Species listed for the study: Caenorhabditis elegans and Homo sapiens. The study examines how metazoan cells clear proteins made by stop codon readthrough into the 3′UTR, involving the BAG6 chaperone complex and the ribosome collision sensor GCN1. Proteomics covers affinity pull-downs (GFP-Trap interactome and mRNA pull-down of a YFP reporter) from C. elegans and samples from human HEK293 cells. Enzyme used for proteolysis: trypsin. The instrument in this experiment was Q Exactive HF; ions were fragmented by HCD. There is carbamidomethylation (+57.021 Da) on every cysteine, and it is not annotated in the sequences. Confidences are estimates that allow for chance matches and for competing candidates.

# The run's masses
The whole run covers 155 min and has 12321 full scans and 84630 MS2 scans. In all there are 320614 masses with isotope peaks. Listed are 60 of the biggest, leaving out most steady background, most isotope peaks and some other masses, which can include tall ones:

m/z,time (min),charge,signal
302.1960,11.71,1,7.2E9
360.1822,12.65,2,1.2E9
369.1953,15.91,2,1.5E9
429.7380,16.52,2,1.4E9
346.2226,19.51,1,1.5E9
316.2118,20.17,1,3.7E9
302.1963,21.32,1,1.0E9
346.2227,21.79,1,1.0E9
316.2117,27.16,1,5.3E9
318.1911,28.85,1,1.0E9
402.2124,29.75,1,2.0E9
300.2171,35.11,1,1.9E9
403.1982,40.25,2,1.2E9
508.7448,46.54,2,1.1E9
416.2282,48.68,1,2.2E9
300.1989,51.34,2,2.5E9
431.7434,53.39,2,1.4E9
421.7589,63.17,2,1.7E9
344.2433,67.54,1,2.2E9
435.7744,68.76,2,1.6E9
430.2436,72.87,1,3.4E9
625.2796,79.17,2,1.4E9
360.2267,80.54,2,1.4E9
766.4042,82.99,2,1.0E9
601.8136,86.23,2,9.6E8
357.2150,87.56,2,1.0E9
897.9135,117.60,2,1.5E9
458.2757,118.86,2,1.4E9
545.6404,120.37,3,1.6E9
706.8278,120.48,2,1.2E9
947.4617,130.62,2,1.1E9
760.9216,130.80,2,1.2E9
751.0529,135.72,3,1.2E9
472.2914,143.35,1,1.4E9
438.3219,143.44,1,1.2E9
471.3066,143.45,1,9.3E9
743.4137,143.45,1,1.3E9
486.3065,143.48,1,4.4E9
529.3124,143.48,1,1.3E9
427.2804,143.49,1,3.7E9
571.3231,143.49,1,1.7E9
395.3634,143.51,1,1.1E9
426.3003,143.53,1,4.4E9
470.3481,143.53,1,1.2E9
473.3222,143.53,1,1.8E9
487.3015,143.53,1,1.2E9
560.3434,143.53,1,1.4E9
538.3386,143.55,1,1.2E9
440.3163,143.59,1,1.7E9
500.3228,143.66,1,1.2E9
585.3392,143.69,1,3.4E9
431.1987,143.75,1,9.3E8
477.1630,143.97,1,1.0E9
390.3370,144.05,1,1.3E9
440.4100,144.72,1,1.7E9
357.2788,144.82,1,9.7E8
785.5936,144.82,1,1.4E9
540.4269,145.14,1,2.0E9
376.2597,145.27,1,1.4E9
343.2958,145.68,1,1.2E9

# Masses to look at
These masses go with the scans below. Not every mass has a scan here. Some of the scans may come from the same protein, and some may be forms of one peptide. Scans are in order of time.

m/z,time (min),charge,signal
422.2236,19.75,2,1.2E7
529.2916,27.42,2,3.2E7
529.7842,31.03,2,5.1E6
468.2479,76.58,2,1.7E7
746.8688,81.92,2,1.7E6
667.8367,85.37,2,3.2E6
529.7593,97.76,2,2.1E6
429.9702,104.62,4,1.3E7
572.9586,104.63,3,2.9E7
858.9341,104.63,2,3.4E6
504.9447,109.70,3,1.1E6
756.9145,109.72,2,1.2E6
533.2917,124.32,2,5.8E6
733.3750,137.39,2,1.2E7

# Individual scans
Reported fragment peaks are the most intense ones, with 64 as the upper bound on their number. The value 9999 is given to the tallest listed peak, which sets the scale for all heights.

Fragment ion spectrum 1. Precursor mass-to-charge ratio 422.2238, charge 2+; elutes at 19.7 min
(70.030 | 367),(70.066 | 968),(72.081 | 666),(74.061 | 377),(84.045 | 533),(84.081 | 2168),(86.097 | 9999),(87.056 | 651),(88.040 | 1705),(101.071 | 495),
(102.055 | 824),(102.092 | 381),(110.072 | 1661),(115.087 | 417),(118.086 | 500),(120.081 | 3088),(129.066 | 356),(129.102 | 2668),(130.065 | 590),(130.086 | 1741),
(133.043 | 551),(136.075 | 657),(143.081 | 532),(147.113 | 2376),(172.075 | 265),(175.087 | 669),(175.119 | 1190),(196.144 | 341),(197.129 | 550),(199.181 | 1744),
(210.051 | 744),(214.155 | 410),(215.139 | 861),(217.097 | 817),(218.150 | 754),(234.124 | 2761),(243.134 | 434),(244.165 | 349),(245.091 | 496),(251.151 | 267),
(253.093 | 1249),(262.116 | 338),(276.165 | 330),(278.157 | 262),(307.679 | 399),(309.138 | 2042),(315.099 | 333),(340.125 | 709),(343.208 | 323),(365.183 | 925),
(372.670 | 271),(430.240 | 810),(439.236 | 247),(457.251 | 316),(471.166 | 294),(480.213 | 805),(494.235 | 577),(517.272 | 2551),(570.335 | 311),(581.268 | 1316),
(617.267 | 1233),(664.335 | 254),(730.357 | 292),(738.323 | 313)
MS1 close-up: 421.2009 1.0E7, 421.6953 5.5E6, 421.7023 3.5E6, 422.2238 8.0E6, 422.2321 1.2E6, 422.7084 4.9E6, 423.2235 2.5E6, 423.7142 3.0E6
Rank 1: LLHDSMK 0.99
Protein: Annexin (nex-2, Q27512)
Labelled peaks: 84.081 (immonium K-NH3), 86.097 (immonium L/I), 88.040 (immonium D), 110.072 (immonium H), 129.102 (y1-H2O), 130.086 (y1-NH3), 147.113 (y1), 199.181 (a2), 278.157 (y2), 309.138 (y5++), 340.125 (int. HDS), 365.183 (y3), 471.166 (int. HDSM), 480.213 (y4), 617.267 (y5), 730.357 (y6)

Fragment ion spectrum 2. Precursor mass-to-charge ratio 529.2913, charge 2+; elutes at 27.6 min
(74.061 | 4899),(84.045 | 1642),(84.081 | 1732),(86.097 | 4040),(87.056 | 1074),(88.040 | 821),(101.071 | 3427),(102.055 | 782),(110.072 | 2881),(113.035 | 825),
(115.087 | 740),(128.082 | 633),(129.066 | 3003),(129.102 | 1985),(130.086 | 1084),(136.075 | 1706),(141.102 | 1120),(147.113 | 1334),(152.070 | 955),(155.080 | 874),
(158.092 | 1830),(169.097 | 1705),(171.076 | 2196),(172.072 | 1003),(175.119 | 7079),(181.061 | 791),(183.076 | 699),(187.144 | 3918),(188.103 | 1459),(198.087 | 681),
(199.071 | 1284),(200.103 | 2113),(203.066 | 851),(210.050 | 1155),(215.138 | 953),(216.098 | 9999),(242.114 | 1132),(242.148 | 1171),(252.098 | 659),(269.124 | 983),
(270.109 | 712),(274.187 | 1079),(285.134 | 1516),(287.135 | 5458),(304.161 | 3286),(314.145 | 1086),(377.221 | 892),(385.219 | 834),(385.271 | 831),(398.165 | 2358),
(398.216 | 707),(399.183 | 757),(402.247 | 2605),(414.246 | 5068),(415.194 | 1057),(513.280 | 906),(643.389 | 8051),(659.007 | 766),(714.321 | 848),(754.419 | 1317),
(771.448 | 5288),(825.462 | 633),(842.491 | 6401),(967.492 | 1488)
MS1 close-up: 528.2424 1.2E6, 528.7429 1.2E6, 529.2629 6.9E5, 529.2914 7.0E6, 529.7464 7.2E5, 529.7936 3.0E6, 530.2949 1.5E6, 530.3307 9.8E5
Rank 1: TNAQIQQVR 0.99
Protein: Annexin (nex-2, Q27512)
Labelled peaks: 74.061 (a1), 84.045 (immonium Q-NH3), 86.097 (immonium L/I), 87.056 (immonium N), 101.071 (immonium Q), 158.092 (y1-NH3), 175.119 (y1), 188.103 (a2), 198.087 (b2-H2O), 199.071 (b2-NH3), 200.103 (int. AQ), 216.098 (b2), 242.148 (int. QI), 269.124 (b3-H2O), 270.109 (b3-NH3), 274.187 (y2), 287.135 (b3), 314.145 (int. NAQ), 385.219 (y3-NH3), 398.165 (b4-NH3), 402.247 (y3), 415.194 (b4), 513.280 (y4-NH3), 643.389 (y5), 754.419 (y6-NH3), 771.448 (y6), 825.462 (y7-NH3), 842.491 (y7)

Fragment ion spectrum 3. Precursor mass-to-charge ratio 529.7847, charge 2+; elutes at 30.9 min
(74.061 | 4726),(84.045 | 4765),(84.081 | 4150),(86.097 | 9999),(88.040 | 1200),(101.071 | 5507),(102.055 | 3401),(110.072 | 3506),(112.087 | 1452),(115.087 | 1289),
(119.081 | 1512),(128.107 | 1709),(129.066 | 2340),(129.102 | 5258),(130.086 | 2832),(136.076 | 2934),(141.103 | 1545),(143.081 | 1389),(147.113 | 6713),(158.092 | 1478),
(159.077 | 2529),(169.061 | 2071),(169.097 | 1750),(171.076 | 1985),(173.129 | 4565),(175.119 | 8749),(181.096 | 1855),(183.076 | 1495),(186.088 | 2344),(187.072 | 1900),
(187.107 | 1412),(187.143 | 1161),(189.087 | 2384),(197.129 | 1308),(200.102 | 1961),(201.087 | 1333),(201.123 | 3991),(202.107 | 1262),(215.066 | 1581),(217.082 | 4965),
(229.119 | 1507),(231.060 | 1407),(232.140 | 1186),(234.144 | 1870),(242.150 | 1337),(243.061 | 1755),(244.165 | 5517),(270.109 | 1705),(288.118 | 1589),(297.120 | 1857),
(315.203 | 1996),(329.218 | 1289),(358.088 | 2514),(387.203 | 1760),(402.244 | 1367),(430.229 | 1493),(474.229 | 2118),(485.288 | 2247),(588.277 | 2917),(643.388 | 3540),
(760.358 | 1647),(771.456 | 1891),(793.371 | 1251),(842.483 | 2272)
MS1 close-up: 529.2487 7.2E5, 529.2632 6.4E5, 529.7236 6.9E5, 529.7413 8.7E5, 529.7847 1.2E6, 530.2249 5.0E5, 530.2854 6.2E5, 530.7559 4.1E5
Relative to scan 2, the neutral mass is about 0.99 Da heavier. Shared peaks include scan 2's y1, y3, y5 and y7. Moved by the same mass: that scan's b2 to 217.082, b3 to 288.118.
Rank 1: TN[+0.9840]AQIQQVR 0.98
Protein: Annexin (nex-2, Q27512)
Labelled peaks: 74.061 (a1), 84.045 (immonium Q-NH3), 86.097 (immonium L/I), 101.071 (immonium Q), 112.087 (immonium R-NH3), 158.092 (y1-NH3), 175.119 (y1), 189.087 (a2), 217.082 (b2), 270.109 (b3-H2O), 288.118 (b3), 402.244 (y3), 643.388 (y5), 842.483 (y7)

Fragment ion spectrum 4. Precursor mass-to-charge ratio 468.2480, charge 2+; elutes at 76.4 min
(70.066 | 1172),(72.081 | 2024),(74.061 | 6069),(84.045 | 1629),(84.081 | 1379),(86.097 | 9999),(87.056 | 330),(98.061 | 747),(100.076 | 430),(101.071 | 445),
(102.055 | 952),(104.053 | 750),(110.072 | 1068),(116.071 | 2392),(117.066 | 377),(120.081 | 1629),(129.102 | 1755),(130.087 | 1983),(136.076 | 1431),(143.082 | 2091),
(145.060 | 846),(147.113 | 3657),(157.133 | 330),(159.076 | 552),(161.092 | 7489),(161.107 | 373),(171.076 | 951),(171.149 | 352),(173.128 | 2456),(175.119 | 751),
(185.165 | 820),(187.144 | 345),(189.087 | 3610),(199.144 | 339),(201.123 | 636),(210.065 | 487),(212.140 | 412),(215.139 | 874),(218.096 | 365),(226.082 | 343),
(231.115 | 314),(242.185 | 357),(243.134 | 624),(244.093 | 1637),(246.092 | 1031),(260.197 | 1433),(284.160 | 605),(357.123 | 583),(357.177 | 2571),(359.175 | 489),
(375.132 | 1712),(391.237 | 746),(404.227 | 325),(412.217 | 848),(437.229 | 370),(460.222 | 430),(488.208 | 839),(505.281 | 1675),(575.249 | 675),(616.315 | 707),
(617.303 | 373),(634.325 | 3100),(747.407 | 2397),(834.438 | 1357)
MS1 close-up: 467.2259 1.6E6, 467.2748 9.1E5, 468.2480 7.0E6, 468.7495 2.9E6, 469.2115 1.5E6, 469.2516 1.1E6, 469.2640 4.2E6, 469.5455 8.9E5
Rank 1: TSLENMIK 0.99
Protein: Annexin (nex-2, Q27512)
Labelled peaks: 74.061 (a1), 84.045 (immonium E-H2O), 84.081 (immonium K-NH3), 86.097 (immonium L/I), 87.056 (immonium N), 102.055 (immonium E), 104.053 (immonium M), 129.102 (y1-H2O), 130.087 (y1-NH3), 147.113 (y1), 161.092 (a2), 171.076 (b2-H2O), 173.128 (int. SL-CO), 189.087 (b2), 201.123 (int. SL), 215.139 (int. LE-CO), 218.096 (int. NM-CO), 226.082 (int. EN-H2O), 242.185 (y2-H2O), 243.134 (int. LE), 244.093 (int. EN), 246.092 (int. NM), 260.197 (y2), 284.160 (b3-H2O), 357.123 (int. ENM-H2O), 357.177 (int. LEN), 359.175 (int. NMI), 375.132 (int. ENM), 391.237 (y3), 505.281 (y4), 616.315 (y5-H2O), 634.325 (y5), 747.407 (y6), 834.438 (y7)

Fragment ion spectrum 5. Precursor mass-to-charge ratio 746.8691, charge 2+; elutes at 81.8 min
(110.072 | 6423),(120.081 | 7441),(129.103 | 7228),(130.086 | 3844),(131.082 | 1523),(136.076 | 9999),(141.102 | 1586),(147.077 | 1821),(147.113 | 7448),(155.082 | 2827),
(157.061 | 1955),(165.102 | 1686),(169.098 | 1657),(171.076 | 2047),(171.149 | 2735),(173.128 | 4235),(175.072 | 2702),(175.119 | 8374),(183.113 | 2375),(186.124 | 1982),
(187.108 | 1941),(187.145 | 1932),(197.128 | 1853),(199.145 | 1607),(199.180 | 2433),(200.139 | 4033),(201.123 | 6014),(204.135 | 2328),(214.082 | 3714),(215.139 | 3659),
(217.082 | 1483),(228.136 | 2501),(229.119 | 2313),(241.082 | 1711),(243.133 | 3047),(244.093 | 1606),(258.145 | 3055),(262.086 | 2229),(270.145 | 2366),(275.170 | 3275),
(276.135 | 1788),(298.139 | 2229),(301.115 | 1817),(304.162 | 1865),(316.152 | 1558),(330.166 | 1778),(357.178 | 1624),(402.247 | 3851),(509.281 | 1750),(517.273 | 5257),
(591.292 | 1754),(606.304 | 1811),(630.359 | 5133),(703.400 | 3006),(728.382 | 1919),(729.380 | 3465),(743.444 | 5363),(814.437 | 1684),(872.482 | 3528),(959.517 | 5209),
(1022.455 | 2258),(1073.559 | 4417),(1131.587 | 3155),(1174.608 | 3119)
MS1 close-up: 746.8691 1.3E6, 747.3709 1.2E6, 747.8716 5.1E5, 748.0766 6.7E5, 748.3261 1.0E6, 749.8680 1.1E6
Rank 1: SSGSTNSELIDNLR 0.99
Protein: Protein-L-isoaspartate O-methyltransferase (pcm-1, Q27873)
Labelled peaks: 147.077 (a2), 157.061 (b2-H2O), 175.072 (b2), 175.119 (y1), 214.082 (b3-H2O), 301.115 (b4-H2O), 330.166 (int. SEL), 402.247 (y3), 517.273 (y4), 630.359 (y5), 743.444 (y6), 872.482 (y7), 959.517 (y8), 1073.559 (y9), 1174.608 (y10)

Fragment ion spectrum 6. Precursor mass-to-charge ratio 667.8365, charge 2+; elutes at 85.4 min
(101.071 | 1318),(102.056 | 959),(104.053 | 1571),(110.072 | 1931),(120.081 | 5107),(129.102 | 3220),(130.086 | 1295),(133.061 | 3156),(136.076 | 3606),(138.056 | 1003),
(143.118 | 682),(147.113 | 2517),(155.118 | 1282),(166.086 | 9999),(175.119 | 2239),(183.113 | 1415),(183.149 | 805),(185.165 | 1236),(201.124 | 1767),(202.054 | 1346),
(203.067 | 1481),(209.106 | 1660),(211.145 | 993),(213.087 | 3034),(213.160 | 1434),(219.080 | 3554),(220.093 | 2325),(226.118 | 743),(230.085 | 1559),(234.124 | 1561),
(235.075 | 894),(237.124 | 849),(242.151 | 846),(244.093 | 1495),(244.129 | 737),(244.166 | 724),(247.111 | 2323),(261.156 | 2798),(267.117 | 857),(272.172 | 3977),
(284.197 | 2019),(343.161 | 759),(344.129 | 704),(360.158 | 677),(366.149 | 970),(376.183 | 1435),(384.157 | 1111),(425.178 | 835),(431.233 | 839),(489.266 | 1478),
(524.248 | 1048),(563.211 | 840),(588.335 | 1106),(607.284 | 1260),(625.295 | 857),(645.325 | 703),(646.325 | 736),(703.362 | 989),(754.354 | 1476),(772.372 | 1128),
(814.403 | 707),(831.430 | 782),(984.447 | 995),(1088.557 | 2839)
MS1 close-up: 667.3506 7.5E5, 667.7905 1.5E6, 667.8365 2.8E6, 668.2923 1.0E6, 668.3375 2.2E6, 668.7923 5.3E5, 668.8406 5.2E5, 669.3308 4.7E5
Rank 1: VM[+15.9949]SGIQDVLDNK 0.99
Protein: Annexin (nex-2, Q27512)
Labelled peaks: 101.071 (immonium Q), 104.053 (immonium M), 129.102 (y1-H2O), 130.086 (y1-NH3), 147.113 (y1), 183.113 (b2-CH4SO), 244.129 (y2-NH3), 247.111 (b2), 261.156 (y2), 376.183 (y3), 489.266 (y4), 588.335 (y5), 703.362 (y6), 1088.557 (y10)

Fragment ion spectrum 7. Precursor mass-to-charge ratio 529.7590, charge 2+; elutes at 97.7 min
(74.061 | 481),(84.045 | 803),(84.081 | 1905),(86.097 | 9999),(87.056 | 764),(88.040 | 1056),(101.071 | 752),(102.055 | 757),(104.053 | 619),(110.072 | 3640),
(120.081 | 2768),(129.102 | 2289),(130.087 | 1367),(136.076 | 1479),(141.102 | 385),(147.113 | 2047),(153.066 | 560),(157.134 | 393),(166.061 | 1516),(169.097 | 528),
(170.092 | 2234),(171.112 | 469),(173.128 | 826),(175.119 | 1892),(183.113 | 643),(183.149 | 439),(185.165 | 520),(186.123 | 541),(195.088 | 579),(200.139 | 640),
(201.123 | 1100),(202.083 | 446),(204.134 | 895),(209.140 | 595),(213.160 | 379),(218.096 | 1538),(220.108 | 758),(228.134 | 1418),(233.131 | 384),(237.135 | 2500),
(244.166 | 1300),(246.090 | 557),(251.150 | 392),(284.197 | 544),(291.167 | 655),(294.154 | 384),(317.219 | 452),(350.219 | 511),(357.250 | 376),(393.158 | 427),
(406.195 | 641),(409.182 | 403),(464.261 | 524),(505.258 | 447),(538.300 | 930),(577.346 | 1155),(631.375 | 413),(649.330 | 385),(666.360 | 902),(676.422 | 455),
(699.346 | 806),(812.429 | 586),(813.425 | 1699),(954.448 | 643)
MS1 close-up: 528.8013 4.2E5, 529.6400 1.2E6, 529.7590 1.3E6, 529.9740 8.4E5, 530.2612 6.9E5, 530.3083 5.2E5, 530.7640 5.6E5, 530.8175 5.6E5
Rank 1: NMFQSLYR 0.95
Protein: Annexin (nex-2, Q27512)
Labelled peaks: 84.045 (immonium Q-NH3), 86.097 (immonium L/I), 87.056 (a1), 101.071 (immonium Q), 104.053 (immonium M), 120.081 (immonium F), 136.076 (immonium Y), 175.119 (y1), 218.096 (a2), 246.090 (b2), 393.158 (b3), 538.300 (y4), 649.330 (y5-NH3), 666.360 (y5), 813.425 (y6)

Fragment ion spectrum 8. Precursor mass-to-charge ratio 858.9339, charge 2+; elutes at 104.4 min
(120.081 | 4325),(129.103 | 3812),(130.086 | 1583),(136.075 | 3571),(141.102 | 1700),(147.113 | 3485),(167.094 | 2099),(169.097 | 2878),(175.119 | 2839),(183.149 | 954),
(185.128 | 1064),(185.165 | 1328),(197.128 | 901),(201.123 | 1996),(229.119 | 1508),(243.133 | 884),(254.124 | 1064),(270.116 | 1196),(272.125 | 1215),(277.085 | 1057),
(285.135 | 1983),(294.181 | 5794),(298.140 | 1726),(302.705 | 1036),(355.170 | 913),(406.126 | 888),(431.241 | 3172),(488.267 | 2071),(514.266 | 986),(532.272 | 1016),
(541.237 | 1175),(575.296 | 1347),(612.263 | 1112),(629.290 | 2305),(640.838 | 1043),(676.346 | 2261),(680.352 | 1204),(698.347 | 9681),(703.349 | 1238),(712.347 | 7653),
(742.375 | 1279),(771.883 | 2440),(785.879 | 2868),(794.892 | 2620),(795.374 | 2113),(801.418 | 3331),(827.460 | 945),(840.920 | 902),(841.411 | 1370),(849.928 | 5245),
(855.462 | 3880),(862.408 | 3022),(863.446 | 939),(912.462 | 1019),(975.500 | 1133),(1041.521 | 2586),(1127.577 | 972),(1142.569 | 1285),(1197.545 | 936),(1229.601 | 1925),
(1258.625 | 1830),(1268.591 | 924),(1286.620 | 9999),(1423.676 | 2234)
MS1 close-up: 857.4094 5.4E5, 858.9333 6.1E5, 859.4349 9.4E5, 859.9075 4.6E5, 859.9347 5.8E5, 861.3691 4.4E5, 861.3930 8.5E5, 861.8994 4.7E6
Rank 1: DLERDLIGETSGHFK 0.99
Protein: Annexin (nex-2, Q27512)
Labelled peaks: 120.081 (immonium F), 129.103 (y1-H2O), 130.086 (y1-NH3), 147.113 (y1), 201.123 (a2), 229.119 (b2), 243.133 (int. LE), 285.135 (int. HF), 294.181 (y2), 431.241 (y3), 488.267 (y4), 514.266 (b4), 575.296 (y5), 612.263 (b5-NH3), 629.290 (b5), 676.346 (y6), 680.352 (y12++), 703.349 (b13-H2O++), 712.347 (b13++), 742.375 (b6), 785.879 (b14++), 801.418 (y14++), 827.460 (a7), 849.928 (prec-H2O++), 855.462 (b7), 862.408 (y8), 975.500 (y9), 1041.521 (b9), 1142.569 (b10), 1229.601 (b11), 1258.625 (a12), 1286.620 (b12), 1423.676 (b13)

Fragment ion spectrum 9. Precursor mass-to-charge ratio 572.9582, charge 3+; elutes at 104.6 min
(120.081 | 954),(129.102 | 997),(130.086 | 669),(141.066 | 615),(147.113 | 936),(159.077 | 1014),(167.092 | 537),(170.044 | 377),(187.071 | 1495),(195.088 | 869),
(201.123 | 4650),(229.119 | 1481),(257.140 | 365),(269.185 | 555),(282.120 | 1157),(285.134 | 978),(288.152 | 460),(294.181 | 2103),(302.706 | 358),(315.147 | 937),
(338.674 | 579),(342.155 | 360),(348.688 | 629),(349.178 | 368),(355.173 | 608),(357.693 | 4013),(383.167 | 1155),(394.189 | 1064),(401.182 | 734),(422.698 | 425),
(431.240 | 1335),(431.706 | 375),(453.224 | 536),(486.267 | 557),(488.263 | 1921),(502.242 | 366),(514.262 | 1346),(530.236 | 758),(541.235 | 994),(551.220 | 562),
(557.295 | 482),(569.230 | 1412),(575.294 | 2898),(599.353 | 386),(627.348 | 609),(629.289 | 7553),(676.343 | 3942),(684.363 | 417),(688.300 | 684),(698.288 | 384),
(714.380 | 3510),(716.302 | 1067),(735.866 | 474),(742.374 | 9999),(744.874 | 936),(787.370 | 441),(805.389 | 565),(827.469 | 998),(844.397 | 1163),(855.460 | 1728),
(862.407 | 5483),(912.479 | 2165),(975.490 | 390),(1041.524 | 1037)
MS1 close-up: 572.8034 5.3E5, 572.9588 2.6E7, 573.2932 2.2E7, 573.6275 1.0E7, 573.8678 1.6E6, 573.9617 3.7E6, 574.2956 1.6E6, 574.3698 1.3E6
The same neutral mass as scan 8, in a different charge state and at about the same time. Recurring here: scan 8's y1, y2, y3, y4, y5, y6, y8 and y9.
Rank 1: DLERDLIGETSGHFK 0.99
Protein: Annexin (nex-2, Q27512)
Labelled peaks: 120.081 (immonium F), 129.102 (y1-H2O), 130.086 (y1-NH3), 147.113 (y1), 159.077 (int. GE-CO), 167.092 (int. GH-CO), 187.071 (int. GE), 195.088 (int. GH), 201.123 (a2), 229.119 (b2), 257.140 (int. HF-CO), 282.120 (int. SGH), 285.134 (int. HF), 288.152 (y5++), 294.181 (y2), 315.147 (b5++), 338.674 (y6++), 342.155 (int. GHF), 383.167 (int. TSGH), 394.189 (y7-H2O++), 422.698 (y8-H2O++), 431.240 (y3), 431.706 (y8++), 486.267 (a4), 488.263 (y4), 514.262 (b4), 575.294 (y5), 629.289 (b5), 676.343 (y6), 714.380 (a6), 735.866 (y13-H2O++), 742.374 (b6), 744.874 (y13++), 787.370 (y7-H2O), 805.389 (y7), 844.397 (y8-H2O), 855.460 (b7), 862.407 (y8), 912.479 (b8), 975.490 (y9), 1041.524 (b9)

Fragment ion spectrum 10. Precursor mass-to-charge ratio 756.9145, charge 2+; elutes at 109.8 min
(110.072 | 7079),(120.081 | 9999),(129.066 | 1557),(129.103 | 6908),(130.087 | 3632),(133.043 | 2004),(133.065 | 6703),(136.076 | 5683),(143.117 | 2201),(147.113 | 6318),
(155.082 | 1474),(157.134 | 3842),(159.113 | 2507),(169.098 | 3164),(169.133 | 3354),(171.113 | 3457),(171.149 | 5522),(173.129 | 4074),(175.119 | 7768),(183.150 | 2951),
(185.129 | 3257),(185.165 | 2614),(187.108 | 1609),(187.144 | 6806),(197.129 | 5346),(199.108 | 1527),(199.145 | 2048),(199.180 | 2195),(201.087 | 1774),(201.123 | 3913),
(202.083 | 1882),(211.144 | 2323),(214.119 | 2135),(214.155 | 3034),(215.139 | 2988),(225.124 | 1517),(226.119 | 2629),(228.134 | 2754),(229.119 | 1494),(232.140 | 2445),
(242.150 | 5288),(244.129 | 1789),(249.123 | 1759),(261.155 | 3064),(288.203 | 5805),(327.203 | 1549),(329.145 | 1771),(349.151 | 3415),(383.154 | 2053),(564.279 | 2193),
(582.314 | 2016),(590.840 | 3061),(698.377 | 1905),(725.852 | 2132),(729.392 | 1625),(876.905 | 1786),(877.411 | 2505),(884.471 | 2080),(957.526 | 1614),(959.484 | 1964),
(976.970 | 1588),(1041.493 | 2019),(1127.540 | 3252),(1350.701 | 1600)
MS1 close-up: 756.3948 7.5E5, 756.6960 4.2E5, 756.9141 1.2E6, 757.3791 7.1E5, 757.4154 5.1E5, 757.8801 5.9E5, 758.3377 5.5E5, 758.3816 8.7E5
Rank 1: NSFVHLAQIELNK 0.90
Protein: LRRCT domain-containing protein (lron-8, Q9N5D7)
Labelled peaks: 110.072 (immonium H), 120.081 (immonium F), 129.103 (y1-H2O), 130.087 (y1-NH3), 147.113 (y1), 202.083 (b2), 244.129 (y2-NH3), 261.155 (y2), 349.151 (b3)

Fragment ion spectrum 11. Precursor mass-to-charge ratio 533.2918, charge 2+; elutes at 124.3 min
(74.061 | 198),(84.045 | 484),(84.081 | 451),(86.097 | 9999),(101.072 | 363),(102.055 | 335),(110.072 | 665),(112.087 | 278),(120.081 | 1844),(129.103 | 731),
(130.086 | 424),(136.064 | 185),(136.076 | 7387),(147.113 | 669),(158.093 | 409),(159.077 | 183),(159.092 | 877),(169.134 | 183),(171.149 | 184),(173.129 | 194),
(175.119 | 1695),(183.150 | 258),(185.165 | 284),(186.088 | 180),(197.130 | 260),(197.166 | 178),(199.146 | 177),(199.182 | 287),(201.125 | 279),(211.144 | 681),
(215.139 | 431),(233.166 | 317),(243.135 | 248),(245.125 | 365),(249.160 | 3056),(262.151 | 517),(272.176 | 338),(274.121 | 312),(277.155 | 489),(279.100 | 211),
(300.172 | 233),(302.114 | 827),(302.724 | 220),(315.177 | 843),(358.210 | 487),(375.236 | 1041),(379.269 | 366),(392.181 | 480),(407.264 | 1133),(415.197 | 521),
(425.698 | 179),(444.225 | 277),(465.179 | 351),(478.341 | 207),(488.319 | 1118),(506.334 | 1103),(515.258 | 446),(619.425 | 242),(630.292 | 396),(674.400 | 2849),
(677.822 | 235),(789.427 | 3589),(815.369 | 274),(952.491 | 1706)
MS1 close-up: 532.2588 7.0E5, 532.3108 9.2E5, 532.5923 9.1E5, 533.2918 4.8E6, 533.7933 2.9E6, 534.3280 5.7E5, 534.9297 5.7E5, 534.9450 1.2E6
Rank 1: IYDWILSR 0.99
Protein: Cap-specific mRNA (nucleoside-2'-O-)-methyltransferase 1 (cmtr-1, Q9NAA5)
Labelled peaks: 86.097 (immonium L/I), 112.087 (immonium R-NH3), 136.076 (immonium Y), 158.093 (y1-NH3), 159.092 (immonium W), 173.129 (int. LS-CO), 175.119 (y1), 201.125 (int. LS), 245.125 (y2-NH3), 249.160 (a2), 262.151 (y2), 272.176 (int. WI-CO), 274.121 (int. DW-CO), 277.155 (b2), 279.100 (int. YD), 300.172 (int. WI), 302.114 (int. DW), 358.210 (y3-NH3), 375.236 (y3), 392.181 (b3), 415.197 (int. DWI), 465.179 (int. YDW), 488.319 (y4), 674.400 (y5), 789.427 (y6), 952.491 (y7)

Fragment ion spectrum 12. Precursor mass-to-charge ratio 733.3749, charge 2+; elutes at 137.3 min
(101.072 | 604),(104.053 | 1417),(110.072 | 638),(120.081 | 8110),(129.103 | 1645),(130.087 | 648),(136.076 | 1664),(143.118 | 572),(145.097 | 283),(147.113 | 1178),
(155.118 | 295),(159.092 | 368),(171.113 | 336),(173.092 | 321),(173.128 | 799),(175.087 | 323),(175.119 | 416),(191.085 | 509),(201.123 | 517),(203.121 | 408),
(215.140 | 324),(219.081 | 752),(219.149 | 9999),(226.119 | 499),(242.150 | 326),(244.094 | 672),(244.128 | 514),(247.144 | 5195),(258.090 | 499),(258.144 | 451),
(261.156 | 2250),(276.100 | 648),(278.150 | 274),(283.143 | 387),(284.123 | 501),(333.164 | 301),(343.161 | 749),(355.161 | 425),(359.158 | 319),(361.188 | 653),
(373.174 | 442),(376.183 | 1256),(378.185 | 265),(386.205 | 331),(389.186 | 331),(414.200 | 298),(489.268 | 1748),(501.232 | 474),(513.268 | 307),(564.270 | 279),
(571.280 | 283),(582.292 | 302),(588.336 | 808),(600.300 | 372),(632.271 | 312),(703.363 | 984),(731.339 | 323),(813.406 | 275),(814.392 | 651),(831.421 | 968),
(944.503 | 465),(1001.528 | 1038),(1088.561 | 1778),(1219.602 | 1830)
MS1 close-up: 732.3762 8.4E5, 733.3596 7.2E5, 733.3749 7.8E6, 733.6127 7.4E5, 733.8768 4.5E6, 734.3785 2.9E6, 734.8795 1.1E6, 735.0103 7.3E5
Compared with scan 6, the neutral mass is about 131.08 Da heavier. Shared peaks include scan 6's y1, y2, y3, y4, y5, y6 and y10. Moved by the same mass: scan 6's b2 to 378.185 (b3 here).
Rank 1: FVMSGIQDVLDNK 0.99
Protein: Annexin (nex-2, Q27512)
Labelled peaks: 101.072 (immonium Q), 104.053 (immonium M), 120.081 (immonium F), 129.103 (y1-H2O), 130.087 (y1-NH3), 143.118 (int. GI-CO), 147.113 (y1), 171.113 (int. GI), 191.085 (int. MS-CO), 219.081 (int. MS), 219.149 (a2), 242.150 (int. IQ), 244.094 (int. QD), 244.128 (y2-NH3), 247.144 (b2), 258.090 (int. MSG-H2O), 258.144 (int. SGI), 261.156 (y2), 276.100 (int. MSG), 343.161 (int. QDV), 359.158 (y3-NH3), 376.183 (y3), 378.185 (b3), 386.205 (int. SGIQ), 389.186 (int. MSGI), 414.200 (int. GIQD), 489.268 (y4), 588.336 (y5), 703.363 (y6), 813.406 (y7-H2O), 814.392 (y7-NH3), 831.421 (y7), 944.503 (y8), 1001.528 (y9), 1088.561 (y10), 1219.602 (y11)

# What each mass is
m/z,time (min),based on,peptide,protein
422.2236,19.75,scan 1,LLHDSMK,nex-2
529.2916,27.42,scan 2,TNAQIQQVR,nex-2
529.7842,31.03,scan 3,TN[+0.9840]AQIQQVR,nex-2
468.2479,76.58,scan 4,TSLENMIK,nex-2
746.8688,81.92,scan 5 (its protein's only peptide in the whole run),SSGSTNSELIDNLR,pcm-1 (rests on one peptide)
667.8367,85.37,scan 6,VM[+15.9949]SGIQDVLDNK,nex-2
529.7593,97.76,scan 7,NMFQSLYR,nex-2
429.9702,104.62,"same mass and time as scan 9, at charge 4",DLERDLIGETSGHFK,nex-2
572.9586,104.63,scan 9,DLERDLIGETSGHFK,nex-2
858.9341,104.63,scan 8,DLERDLIGETSGHFK,nex-2
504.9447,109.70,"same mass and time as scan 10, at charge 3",NSFVHLAQIELNK,lron-8
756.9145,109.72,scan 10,NSFVHLAQIELNK,lron-8
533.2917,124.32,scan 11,IYDWILSR,cmtr-1
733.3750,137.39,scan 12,FVMSGIQDVLDNK,nex-2

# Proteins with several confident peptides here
- Scans 1, 2, 3, 4, 6, 7, 8, 9 and 12: 7 peptides of Annexin (nex-2, Q27512). These scans cover residues 6-18, 294-302, 312-326, 430-436 and 462-477 of its 497 residues.